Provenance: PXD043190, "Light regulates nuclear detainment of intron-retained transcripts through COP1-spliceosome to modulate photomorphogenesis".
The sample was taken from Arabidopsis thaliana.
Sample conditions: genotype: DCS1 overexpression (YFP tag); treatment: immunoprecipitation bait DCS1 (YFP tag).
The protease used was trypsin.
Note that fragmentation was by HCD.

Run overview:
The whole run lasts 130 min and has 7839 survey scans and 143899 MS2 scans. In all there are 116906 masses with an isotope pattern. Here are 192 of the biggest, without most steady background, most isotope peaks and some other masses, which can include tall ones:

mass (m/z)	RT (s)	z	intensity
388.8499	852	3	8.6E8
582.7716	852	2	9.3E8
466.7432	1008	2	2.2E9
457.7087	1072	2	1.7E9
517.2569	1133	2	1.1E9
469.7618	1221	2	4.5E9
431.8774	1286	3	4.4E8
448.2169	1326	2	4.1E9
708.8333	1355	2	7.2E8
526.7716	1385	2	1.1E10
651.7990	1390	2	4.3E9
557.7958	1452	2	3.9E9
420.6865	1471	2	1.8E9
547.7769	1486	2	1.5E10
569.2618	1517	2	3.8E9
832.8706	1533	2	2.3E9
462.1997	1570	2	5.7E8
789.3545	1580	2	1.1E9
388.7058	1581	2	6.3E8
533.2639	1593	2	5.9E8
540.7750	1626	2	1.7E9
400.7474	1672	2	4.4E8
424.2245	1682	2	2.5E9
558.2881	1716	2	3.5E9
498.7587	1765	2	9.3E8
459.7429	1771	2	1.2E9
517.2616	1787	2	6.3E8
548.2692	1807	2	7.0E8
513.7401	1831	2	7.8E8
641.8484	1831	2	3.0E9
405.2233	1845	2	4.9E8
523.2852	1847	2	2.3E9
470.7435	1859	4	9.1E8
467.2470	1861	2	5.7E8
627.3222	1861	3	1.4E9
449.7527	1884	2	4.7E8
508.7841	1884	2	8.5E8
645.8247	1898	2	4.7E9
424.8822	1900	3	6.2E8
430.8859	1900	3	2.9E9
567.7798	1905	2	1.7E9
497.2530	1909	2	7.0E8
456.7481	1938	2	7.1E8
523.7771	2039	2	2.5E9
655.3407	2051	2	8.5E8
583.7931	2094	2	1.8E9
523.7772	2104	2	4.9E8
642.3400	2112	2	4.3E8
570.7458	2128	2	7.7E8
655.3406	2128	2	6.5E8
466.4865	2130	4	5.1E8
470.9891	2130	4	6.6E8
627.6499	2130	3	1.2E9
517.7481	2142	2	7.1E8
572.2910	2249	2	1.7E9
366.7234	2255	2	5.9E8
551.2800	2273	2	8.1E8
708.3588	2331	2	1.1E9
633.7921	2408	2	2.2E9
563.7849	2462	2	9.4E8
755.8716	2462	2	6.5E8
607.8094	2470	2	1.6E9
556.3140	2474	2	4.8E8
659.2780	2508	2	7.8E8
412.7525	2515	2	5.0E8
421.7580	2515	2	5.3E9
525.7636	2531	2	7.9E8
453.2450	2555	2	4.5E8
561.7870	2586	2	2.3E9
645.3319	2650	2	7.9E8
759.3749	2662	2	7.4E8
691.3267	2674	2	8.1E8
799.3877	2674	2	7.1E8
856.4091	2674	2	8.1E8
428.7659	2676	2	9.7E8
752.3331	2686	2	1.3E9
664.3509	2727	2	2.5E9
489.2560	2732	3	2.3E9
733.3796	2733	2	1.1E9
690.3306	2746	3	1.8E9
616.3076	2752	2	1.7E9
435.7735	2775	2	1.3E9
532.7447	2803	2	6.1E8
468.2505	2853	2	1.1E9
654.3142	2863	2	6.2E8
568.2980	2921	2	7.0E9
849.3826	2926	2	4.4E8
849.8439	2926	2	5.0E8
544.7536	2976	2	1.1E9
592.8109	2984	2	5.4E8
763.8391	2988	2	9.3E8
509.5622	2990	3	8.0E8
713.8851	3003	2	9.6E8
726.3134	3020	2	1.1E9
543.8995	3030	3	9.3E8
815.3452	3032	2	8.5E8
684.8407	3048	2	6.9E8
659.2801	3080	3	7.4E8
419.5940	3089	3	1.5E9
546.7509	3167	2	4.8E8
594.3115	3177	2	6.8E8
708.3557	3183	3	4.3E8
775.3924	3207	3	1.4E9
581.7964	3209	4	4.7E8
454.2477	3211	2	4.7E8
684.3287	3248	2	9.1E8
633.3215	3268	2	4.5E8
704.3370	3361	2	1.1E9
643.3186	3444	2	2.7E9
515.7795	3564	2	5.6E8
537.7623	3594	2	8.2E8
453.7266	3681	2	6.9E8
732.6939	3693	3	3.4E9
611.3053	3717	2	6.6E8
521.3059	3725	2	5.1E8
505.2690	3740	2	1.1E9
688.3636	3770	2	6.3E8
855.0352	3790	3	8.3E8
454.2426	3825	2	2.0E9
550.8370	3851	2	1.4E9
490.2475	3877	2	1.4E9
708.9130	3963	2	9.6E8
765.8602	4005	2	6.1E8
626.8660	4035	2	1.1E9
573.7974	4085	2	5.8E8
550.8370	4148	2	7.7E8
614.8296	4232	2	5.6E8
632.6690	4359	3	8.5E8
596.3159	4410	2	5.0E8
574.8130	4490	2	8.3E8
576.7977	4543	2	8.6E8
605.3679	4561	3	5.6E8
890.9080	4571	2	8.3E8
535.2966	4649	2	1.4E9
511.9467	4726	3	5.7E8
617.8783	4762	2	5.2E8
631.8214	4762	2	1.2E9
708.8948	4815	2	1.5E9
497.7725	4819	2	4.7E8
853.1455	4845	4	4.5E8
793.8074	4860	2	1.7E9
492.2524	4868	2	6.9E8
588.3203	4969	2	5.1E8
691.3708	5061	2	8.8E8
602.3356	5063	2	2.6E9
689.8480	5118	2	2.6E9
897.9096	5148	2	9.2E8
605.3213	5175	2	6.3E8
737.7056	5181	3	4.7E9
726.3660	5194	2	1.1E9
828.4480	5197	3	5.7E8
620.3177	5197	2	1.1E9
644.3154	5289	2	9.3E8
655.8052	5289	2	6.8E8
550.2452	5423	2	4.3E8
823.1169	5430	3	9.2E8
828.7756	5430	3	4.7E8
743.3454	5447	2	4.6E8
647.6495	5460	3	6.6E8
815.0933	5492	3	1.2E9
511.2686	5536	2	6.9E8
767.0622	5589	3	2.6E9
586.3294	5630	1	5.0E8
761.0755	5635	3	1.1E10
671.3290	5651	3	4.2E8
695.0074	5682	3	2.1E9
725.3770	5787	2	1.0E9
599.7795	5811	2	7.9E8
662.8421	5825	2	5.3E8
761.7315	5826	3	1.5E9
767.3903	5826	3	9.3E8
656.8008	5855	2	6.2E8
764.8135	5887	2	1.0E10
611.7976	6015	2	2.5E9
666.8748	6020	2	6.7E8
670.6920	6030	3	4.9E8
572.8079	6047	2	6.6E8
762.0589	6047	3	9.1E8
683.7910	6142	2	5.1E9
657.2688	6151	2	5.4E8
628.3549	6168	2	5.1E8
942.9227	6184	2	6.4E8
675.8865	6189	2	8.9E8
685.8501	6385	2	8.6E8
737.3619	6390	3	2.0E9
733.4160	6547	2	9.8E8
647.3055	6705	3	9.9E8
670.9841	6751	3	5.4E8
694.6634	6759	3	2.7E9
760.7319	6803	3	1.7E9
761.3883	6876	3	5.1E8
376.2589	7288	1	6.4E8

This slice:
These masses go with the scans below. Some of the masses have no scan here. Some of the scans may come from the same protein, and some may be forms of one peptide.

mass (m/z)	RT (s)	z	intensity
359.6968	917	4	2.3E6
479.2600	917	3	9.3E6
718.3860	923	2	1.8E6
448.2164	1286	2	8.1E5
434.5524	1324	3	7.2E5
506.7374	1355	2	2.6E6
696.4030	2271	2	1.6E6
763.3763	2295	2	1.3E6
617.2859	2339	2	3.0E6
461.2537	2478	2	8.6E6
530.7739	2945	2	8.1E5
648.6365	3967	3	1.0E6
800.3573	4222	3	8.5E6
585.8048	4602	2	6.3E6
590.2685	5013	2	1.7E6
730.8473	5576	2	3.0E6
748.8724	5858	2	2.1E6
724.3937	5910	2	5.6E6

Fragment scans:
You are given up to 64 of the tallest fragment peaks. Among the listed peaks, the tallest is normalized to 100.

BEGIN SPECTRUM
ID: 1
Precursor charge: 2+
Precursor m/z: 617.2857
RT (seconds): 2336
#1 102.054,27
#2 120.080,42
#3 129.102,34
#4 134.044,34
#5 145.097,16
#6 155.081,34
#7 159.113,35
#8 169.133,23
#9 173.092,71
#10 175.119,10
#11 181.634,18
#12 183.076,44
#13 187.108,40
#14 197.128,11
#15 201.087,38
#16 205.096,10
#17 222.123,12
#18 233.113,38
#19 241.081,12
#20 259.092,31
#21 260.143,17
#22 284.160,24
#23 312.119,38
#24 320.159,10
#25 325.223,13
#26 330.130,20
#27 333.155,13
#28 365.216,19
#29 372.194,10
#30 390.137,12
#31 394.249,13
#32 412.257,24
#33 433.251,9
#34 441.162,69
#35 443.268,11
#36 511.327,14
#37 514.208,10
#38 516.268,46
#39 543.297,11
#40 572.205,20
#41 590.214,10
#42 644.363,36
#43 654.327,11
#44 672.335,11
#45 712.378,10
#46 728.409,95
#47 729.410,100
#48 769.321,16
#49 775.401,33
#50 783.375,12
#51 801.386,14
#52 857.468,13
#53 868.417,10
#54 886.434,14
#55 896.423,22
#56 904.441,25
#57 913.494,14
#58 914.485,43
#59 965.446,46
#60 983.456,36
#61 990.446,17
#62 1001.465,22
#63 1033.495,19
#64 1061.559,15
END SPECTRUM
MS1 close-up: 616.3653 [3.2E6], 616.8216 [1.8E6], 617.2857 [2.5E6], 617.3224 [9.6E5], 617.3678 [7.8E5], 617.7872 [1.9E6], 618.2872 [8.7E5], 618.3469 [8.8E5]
Matched peaks: a2 173.092, b4-H2O 441.162, y5 516.268, b2-H2O 183.076, internal VS 187.108, y2 233.113, b2 201.087, b3-H2O 312.119, y6 644.363, b9-H2O 983.456, internal VS-CO 159.113, y1 134.044, y7 775.401, internal EE 259.092, a1 102.054, y8 904.441, internal KPVS 412.257, internal PVS 284.160, internal PV-CO 169.133, b8-H2O 896.423, b9 1001.465, b5-H2O 572.205, b3 330.130, y9 1033.495, internal MK 260.143, y8-H2O 886.434, internal KPV 325.223, internal EEM 390.137, internal EE-H2O 241.081, internal PV 197.128, b5 590.214
Best match: EAEEMKPVSVD
Reliability: 0.99
Competing matches: nothing close

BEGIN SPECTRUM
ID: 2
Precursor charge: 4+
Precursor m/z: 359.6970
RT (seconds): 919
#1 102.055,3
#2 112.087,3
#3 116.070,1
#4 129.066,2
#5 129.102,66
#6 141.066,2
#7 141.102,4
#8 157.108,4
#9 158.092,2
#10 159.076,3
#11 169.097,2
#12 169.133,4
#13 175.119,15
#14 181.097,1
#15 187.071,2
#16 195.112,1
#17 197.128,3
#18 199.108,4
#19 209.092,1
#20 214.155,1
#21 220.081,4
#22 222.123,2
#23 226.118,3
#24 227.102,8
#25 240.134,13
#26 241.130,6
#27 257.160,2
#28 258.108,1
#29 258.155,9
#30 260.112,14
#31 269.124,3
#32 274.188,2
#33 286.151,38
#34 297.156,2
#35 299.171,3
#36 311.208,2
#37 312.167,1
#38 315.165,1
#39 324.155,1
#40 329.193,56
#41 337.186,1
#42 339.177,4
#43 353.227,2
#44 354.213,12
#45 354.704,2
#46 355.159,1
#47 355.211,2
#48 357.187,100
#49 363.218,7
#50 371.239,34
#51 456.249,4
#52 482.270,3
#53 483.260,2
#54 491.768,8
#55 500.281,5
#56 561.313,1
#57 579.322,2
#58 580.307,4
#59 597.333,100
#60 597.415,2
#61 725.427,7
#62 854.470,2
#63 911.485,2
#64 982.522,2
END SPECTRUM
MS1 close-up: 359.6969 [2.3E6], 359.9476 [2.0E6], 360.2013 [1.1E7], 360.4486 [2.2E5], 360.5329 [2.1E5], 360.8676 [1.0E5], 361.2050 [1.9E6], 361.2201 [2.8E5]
Matched peaks: b3 357.187, y5 597.333, a3 329.193, b2 286.151, y3 371.239, y1 175.119, internal APA 240.134, y3-NH3 354.213, a2 258.155, y9++ 491.768, internal PE 227.102, y6++ 363.218, y6 725.427, y4 500.281, y8++ 456.249, internal PV-CO 169.133, internal PE-CO 199.108, b3-H2O 339.177, internal AP-CO 141.102, y1-H2O 157.108, y5-NH3 580.307, y5++ 299.171, Imm-R-NH3 112.087, internal PV 197.128, y4-H2O 482.270, b2-NH3 269.124, internal GE-CO 159.076, internal PAG 226.118, Imm-E 102.055, internal AP 169.097, internal APAG 297.156, y2-NH3 257.160, y8 911.485, internal GE 187.071, y6-NH3++ 354.704, y9 982.522, internal AG 129.066, y1-NH3 158.092, y2 274.188, y5-H2O 579.322, y7 854.470, y3-H2O 353.227, internal PEP 324.155, internal GEK 315.165, internal PAGE 355.159, internal AGE 258.108, internal PE-H2O 209.092
Best match: REAPAGEKPEPVR
Reliability: 0.99
Competing matches: nothing close

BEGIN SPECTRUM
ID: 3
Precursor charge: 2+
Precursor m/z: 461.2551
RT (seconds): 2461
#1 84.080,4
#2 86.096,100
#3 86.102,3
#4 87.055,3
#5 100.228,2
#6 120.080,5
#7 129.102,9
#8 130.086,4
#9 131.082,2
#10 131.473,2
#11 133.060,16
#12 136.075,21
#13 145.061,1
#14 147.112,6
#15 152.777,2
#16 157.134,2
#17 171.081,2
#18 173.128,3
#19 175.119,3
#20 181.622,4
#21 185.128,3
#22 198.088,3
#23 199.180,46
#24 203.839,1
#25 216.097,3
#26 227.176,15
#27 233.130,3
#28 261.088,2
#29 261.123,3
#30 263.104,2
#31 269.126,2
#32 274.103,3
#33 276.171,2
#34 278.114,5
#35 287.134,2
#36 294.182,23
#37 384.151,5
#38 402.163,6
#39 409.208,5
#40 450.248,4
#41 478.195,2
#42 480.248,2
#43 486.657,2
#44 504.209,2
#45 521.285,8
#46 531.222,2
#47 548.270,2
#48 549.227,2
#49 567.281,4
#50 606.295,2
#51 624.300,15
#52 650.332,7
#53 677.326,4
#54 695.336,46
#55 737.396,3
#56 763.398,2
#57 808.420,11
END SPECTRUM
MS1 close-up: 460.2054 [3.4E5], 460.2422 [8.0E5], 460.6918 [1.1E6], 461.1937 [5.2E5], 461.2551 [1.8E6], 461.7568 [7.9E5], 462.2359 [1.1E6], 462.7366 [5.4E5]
Matched peaks: Imm-L/I 86.096, a2 199.180, y7 695.336, y2 294.182, y6 624.300, b2 227.176, y8 808.420, y1-H2O 129.102, y1 147.112, Imm-F 120.080, y3 409.208, y5 567.281, Imm-K-NH3 84.080, y1-NH3 130.086, y7-H2O 677.326, internal AGS-H2O 198.088, internal SAD 274.103, internal LA 185.128, internal AGS 216.097, internal LA-CO 157.134, internal DF 263.104, y4 480.248, internal AGSA 287.134, y2-H2O 276.171, internal GS 145.061
Best match: ILAGSADFK
Reliability: 0.99
Competing matches: nothing close

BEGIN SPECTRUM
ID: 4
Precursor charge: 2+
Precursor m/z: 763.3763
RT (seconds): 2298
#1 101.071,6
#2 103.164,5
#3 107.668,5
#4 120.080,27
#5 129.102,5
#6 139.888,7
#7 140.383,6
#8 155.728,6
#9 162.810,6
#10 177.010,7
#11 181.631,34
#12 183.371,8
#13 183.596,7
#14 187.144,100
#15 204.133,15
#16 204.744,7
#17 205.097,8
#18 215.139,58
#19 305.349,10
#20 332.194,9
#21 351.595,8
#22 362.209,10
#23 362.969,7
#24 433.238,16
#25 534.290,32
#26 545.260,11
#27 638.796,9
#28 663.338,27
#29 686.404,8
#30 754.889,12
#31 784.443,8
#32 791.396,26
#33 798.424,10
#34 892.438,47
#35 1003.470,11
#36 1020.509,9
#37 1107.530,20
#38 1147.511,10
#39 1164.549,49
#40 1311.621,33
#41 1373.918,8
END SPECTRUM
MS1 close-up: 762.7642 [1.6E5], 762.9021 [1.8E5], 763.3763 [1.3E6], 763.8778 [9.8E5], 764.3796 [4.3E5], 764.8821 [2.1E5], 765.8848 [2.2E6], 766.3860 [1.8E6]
Matched peaks: a2 187.144, b2 215.139, y11 1164.549, y8 892.438, y12 1311.621, y5 534.290, Imm-F 120.080, y6 663.338, y7 791.396, y10 1107.530, y4 433.238, y2 204.133, y10-H2O++ 545.260, y9-NH3 1003.470, b3 362.209, y11-NH3 1147.511, y9 1020.509, y3 332.194, internal FG 205.097, Imm-Q 101.071, y1-H2O 129.102
Best match: TLFGSQTQETTQGK
Reliability: 0.99
Competing matches: nothing close

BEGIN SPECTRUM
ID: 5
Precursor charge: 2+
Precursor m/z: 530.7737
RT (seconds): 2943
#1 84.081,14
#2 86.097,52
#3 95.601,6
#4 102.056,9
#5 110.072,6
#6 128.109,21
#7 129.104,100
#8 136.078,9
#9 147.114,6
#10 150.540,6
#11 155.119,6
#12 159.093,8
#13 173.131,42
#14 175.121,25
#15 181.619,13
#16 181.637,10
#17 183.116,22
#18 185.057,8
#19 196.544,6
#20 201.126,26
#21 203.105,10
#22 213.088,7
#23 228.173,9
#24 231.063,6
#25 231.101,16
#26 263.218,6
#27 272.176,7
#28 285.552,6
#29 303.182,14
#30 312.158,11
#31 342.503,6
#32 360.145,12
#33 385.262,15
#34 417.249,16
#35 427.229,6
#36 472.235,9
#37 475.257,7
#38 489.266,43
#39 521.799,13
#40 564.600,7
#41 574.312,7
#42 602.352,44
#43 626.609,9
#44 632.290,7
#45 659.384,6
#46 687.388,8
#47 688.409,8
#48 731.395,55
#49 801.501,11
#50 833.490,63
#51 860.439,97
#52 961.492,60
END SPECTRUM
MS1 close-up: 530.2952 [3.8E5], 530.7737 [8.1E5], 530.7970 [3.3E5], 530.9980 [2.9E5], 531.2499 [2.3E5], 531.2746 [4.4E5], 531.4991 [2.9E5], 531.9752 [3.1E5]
Matched peaks: y6 860.439, y7 961.492, y5 731.395, Imm-L/I 86.097, y4 602.352, y3 489.266, a2 173.131, b2 201.126, y1 175.121, b2-H2O 183.116, internal TE 231.101, y2 303.182, internal TEE 360.145, b3-H2O 312.158, internal TE-CO 203.105, y3-NH3 472.235, Imm-E 102.056, Imm-W 159.093, internal TE-H2O 213.088
Best match: VTEELWQR
Reliability: 0.99
Competing matches: nothing close

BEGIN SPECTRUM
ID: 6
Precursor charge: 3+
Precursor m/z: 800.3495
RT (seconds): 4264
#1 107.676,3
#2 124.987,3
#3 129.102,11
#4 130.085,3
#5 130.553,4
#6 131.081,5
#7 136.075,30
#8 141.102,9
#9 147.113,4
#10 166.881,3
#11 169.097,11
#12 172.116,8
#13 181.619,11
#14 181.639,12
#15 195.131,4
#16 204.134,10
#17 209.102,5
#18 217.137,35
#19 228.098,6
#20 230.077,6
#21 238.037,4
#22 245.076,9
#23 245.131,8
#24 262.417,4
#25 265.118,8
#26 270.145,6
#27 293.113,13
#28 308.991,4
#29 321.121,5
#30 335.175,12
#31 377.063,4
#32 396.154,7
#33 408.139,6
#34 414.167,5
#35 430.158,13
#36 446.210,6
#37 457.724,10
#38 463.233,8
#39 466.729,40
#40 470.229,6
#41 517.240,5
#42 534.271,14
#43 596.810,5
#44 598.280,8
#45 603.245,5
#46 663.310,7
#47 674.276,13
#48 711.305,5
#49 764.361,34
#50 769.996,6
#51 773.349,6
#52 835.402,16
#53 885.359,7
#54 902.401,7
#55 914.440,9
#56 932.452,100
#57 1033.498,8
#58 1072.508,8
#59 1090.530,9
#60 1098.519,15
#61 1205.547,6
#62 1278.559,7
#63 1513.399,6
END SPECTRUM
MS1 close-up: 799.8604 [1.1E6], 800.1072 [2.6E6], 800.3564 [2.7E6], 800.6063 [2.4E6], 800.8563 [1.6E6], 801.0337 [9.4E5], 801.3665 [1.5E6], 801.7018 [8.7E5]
Matched peaks: y9 932.452, y9++ 466.729, a2 217.137, y7 764.361, Imm-Y 136.075, y8 835.402, y5 534.271, internal NDEA 430.158, internal EY 293.113, b6 674.276, y3 335.175, internal PA 169.097, y1-H2O 129.102, y2 204.134, y9-H2O++ 457.724, y11 1090.530, y9-H2O 914.440, internal DE 245.076, internal PA-CO 141.102, y10 1033.498, internal EY-CO 265.118, y11-H2O 1072.508, y4 463.233, b2 245.131, internal PATEAQ 598.280, b8 902.401, y6 663.310, b8-NH3 885.359, b7 773.349, y4-NH3 446.210, internal ND 230.077, internal TPA 270.145, y12 1205.547, internal YED 408.139, b5 603.245, y5-NH3 517.240, y1 147.113, y1-NH3 130.085
Best match: MLNDEAVEYEDGTPATEAQMGK
Reliability: 0.99
Competing matches: nothing close

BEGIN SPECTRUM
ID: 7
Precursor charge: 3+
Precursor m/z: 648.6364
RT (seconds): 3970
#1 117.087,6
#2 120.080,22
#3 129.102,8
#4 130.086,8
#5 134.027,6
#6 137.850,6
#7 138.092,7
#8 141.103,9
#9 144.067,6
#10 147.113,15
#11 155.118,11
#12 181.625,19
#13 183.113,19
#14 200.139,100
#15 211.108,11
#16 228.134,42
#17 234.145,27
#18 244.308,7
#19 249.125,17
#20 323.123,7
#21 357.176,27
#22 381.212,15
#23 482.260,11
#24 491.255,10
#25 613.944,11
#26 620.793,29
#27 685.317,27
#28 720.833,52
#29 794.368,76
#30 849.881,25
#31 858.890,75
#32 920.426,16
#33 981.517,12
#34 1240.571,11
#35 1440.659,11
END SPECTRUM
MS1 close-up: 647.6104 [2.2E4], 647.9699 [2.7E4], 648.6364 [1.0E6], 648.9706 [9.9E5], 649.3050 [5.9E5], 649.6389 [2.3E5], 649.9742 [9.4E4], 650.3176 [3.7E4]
Matched peaks: a2 200.139, y14++ 794.368, y15++ 858.890, y13++ 720.833, b2 228.134, y11++ 620.793, b3 357.176, y12++ 685.317, y2 234.145, y15-H2O++ 849.881, Imm-F 120.080, internal TF 249.125, y3 381.212, y1 147.113, y13 1440.659, y4 482.260, y11 1240.571, b2-NH3 211.108, y8++ 491.255, y1-H2O 129.102, y1-NH3 130.086
Best match: NLEFAEGSDDREVTFSK
Reliability: 0.99
Competing matches: nothing close

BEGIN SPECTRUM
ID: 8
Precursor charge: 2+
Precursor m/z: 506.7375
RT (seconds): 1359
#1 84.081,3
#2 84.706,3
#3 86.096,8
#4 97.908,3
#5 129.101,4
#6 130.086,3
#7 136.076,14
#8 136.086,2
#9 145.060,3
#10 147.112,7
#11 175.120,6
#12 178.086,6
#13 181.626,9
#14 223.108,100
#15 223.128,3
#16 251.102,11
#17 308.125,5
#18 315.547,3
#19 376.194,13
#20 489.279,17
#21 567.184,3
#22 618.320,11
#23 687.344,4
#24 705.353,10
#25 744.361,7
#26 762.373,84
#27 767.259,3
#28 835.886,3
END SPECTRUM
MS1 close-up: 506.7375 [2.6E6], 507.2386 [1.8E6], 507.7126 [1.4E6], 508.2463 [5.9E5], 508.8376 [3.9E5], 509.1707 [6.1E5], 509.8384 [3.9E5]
Matched peaks: a2 223.108, y7 762.373, y4 489.279, Imm-Y 136.076, y3 376.194, b2 251.102, y5 618.320, y6 705.353, Imm-L/I 86.096, y7-H2O 744.361, y1 175.120, b3 308.125, y6-H2O 687.344, internal GS 145.060
Best match: SYGSEISNR
Reliability: 0.99
Competing matches: nothing close

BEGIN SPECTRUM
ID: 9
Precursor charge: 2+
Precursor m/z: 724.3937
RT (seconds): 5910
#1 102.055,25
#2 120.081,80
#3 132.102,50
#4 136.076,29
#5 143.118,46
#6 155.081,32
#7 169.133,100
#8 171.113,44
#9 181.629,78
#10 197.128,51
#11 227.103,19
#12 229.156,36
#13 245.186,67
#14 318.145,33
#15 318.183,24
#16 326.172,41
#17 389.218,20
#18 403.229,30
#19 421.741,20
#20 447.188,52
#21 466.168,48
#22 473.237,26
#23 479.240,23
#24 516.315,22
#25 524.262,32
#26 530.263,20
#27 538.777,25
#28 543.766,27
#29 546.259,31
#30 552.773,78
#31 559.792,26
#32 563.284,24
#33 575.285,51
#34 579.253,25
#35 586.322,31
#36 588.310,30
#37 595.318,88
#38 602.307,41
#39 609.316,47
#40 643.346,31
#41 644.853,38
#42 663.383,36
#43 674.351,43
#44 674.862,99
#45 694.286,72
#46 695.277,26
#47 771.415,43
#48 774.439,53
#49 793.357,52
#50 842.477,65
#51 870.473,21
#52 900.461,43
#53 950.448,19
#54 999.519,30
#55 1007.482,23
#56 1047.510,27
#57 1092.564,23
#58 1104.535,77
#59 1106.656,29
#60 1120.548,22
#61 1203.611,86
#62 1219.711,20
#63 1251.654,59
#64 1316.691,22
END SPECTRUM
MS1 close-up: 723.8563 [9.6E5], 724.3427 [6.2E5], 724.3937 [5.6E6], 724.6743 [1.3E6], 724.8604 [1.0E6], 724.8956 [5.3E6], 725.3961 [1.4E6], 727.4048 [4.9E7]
Matched peaks: a2 169.133, y12++ 674.862, b11 1203.611, Imm-F 120.081, y2 245.186, a8 842.477, y11 1251.654, y7 774.439, internal PGYE 447.188, internal PGYEK 575.285, b2 197.128, y1 132.102, b7 771.415, b6 674.351, b11++ 602.307, internal PVE 326.172, internal PGY 318.145, internal PVEFGL 643.346, b5 546.259, b9 999.519, Imm-Y 136.076, internal PVEF 473.237, Imm-E 102.055, internal FGL 318.183, b12 1316.691, b8 870.473, internal PVEFG 530.263
Best match: VPGYEKPVEFGLL
Reliability: 0.99
Competing matches: nothing close

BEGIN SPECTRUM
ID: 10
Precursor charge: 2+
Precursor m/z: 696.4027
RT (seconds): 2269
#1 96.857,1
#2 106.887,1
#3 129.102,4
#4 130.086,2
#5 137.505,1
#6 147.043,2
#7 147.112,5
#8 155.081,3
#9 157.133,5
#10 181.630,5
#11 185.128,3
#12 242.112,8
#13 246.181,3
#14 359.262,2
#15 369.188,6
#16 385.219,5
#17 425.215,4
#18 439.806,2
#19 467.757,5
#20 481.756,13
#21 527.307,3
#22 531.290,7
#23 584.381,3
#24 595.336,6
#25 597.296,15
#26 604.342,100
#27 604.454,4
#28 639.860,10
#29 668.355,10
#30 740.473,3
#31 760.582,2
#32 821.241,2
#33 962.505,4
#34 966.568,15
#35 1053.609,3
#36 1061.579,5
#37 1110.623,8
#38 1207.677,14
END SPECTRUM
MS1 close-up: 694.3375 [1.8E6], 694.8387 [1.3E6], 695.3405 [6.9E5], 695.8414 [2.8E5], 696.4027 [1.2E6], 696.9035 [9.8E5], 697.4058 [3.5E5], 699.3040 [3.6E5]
Matched peaks: no ion series assigned
Best match: none found

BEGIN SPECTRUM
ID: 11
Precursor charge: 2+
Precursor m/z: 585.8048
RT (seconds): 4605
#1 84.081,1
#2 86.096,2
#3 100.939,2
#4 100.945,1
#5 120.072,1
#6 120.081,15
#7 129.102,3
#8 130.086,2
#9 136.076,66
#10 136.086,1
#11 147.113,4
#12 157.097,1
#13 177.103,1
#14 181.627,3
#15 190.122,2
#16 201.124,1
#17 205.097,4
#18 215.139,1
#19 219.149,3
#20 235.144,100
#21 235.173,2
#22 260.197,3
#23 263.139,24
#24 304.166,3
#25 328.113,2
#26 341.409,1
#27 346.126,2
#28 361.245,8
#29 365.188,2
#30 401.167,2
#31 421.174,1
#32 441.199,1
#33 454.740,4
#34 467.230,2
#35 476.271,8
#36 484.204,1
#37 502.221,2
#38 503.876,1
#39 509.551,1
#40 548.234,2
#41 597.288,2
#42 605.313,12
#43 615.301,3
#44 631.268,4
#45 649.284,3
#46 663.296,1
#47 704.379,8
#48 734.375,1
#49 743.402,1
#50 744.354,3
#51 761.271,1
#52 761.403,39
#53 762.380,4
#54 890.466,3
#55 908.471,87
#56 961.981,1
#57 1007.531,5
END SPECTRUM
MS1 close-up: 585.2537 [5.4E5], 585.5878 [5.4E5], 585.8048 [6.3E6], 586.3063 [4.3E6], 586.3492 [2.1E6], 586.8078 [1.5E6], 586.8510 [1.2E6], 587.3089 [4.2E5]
Matched peaks: a2 235.144, y8 908.471, Imm-Y 136.076, y7 761.403, b2 263.139, Imm-F 120.081, y5 605.313, y3 361.245, y4 476.271, y6 704.379, y9 1007.531, internal FG 205.097, y1 147.113, y8++ 454.740, y2 260.197, y8-H2O 890.466, internal VFG 304.166, y1-H2O 129.102, internal EDT 346.126, internal GVED 401.167, y1-NH3 130.086, internal EDT-H2O 328.113, b4 467.230, Imm-L/I 86.096, internal FG-CO 177.103, internal GV 157.097, internal TL 215.139, Imm-K-NH3 84.081
Best match: YVFGVEDTLK
Reliability: 0.99
Competing matches: nothing close

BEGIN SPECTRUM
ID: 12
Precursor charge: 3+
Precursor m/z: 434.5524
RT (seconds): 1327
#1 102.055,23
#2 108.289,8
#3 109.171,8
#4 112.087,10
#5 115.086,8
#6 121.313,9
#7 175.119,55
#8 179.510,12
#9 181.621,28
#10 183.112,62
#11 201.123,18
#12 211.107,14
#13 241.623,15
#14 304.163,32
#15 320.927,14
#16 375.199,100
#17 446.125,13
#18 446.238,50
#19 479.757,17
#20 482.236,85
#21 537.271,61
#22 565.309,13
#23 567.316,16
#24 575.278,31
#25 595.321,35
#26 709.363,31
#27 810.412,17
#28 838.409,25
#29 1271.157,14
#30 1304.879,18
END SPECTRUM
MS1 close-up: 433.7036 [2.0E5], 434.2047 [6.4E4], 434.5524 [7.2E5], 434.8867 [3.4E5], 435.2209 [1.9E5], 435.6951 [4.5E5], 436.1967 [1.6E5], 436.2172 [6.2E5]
Matched peaks: y3 375.199, b4-H2O 482.236, y9++ 537.271, y1 175.119, y4 446.238, b5-H2O 595.321, y2 304.163, b6-H2O 709.363, y5 575.278, b7-H2O 838.409, a1 102.055, a2 201.123, y8++ 479.757, b4-H2O++ 241.623, b2-H2O 211.107, Imm-R-NH3 112.087
Best match: EVDRLNEAAER
Reliability: 0.99
Competing matches: nothing close

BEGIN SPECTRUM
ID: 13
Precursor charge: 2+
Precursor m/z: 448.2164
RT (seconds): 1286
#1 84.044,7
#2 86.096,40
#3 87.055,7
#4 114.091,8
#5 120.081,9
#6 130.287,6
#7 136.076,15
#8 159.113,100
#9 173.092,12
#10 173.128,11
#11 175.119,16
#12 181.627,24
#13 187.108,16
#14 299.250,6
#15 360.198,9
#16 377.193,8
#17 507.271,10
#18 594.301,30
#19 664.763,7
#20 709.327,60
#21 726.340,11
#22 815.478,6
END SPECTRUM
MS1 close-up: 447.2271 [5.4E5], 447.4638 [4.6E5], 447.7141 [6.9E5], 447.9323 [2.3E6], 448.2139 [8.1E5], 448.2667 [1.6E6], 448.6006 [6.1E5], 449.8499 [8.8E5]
Matched peaks: a2 159.113, y6 709.327, y5 594.301, b2 187.108, y1 175.119, y4 507.271, Imm-F 120.081, y3 360.198, Imm-Q-NH3 84.044
Best match: SVDSFQGR
Reliability: 0.99
Competing matches: nothing close

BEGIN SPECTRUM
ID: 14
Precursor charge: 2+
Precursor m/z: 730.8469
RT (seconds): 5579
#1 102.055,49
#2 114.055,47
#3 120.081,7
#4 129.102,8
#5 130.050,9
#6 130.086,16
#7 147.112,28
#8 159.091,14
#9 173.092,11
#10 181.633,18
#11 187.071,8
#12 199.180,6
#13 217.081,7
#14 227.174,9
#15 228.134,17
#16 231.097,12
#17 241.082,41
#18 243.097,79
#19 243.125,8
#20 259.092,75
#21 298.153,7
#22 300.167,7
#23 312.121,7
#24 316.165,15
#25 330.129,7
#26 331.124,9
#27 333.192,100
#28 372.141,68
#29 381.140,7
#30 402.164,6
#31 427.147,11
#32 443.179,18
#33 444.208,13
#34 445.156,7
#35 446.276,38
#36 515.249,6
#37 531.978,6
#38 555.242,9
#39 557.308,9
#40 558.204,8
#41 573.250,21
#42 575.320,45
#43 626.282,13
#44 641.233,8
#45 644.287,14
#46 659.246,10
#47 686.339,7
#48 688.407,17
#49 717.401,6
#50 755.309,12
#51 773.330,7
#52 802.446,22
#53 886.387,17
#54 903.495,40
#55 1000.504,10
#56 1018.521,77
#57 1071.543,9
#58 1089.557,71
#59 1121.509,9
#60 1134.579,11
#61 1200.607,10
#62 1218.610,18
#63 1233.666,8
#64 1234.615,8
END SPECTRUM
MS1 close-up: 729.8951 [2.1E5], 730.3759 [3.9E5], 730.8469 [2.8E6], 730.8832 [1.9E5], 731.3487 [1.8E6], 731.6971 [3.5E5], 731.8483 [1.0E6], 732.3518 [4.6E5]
Matched peaks: y2 333.192, b2 243.097, y8 1018.521, internal EE 259.092, y9 1089.557, b3 372.141, Imm-E 102.055, b1 114.055, y4 575.320, internal EE-H2O 241.082, y7 903.495, y3 446.276, y1 147.112, y6 802.446, b4 443.179, y10 1218.610, internal NI 228.134, y5 688.407, b8 886.387, y1-NH3 130.086, y2-NH3 316.165, Imm-W 159.091, internal DTNI 444.208, internal EE-CO 231.097, b6 659.246, y8-H2O 1000.504, y9-H2O 1071.543, y4-H2O 557.308, internal DTN 331.124, internal AD 187.071, y1-H2O 129.102, b5 558.204, internal EEA 330.129, internal EEA-H2O 312.121, internal EEAD 445.156, internal DT 217.081, internal ADTN 402.164
Best match: (ac)-AEEADTNIEIWK
Reliability: 0.99
Competing matches: nothing close

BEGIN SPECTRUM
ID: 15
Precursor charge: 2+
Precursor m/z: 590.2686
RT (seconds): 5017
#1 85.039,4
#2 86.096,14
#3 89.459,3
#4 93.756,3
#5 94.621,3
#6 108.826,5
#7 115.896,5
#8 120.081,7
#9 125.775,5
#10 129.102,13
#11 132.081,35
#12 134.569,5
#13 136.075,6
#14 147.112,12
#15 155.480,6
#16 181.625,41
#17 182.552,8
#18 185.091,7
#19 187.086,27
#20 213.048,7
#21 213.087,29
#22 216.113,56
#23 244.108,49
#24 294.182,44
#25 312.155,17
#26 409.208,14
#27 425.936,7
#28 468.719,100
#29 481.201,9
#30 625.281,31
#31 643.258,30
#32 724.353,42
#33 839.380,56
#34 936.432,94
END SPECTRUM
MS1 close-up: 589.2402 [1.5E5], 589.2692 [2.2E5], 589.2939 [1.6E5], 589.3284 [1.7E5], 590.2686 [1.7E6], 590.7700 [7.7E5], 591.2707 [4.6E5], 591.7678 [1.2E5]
Matched peaks: y8++ 468.719, y8 936.432, a2 216.113, y7 839.380, b2 244.108, y2 294.182, y6 724.353, y5 625.281, internal PDVTDD 643.258, internal PD 213.087, internal PDV 312.155, y3 409.208, y1-H2O 129.102, y1 147.112, internal PD-CO 185.091, Imm-F 120.081
Best match: GWPDVTDDFK
Reliability: 0.99
Competing matches: nothing close

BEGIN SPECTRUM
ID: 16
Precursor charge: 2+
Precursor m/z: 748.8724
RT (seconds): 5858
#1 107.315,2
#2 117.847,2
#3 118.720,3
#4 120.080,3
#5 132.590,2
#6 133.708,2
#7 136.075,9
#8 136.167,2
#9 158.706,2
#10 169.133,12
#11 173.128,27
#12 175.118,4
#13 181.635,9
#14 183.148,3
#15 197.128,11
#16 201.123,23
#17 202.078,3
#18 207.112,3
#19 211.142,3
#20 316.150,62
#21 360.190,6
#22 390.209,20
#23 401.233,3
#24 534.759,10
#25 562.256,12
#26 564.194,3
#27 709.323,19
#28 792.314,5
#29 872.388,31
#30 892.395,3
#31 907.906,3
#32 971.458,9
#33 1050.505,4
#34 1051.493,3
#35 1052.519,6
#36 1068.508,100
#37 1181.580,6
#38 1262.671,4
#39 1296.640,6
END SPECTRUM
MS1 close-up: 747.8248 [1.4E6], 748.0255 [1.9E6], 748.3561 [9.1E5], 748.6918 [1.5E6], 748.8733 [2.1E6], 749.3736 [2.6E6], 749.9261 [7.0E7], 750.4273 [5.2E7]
Matched peaks: y10 1068.508, b3 316.150, y8 872.388, a2 173.128, b2 201.123, y4 390.209, y7 709.323, y6 562.256, internal PV-CO 169.133, internal PV 197.128, y10++ 534.759, y9 971.458, Imm-Y 136.075, y11 1181.580, internal PVY 360.190, y10-H2O 1050.505, y1 175.118, internal LP-CO 183.148, Imm-F 120.080, internal LP 211.142
Best match: SLDLPVYFGDAGSR
Reliability: 0.99
Competing matches: nothing close

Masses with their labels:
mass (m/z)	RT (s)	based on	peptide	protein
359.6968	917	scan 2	REAPAGEKPEPVR	RPS15D
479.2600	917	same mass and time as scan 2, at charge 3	REAPAGEKPEPVR	RPS15D
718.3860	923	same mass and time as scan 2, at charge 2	REAPAGEKPEPVR	RPS15D
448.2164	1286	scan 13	SVDSFQGR	UPF1
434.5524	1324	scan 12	EVDRLNEAAER	KEA2
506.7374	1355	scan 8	SYGSEISNR	ARA1
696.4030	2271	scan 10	no label	-
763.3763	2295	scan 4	TLFGSQTQETTQGK	KEA2
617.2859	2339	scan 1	EAEEMKPVSVD	CYSC1
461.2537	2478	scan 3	ILAGSADFK	ERF1-2 (or a close relative)
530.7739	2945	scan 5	VTEELWQR	TWN2
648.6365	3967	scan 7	NLEFAEGSDDREVTFSK	KEA2
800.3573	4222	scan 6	MLNDEAVEYEDGTPATEAQMGK	CYC1-2
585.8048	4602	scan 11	YVFGVEDTLK	ERF1-2 (or a close relative)
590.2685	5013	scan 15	GWPDVTDDFK	TWN2
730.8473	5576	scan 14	(ac)-AEEADTNIEIWK	ERF1-2
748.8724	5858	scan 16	SLDLPVYFGDAGSR	KEA2
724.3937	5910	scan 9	VPGYEKPVEFGLL	TWN2

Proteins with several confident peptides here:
- Scans 3, 11 and 14: 3 peptides of Eukaryotic peptide chain release factor subunit 1-2 (ERF1-2, Q9LPV8). These scans cover residues 2-13, 224-232 and 300-309 of its 434 residues. 2 of the peptides could also come from a close relative.
- Scans 4, 7, 12 and 16: 4 peptides of K(+) efflux antiporter 2, chloroplastic (KEA2, O65272). These scans cover residues 113-129, 292-302, 348-361 and 1016-1029 of its 1174 residues.
- Scans 5, 9 and 15: 3 peptides of Valine--tRNA ligase, mitochondrial 1 (TWN2, P93736). These scans cover residues 336-348, 635-644 and 902-909 of its 1108 residues.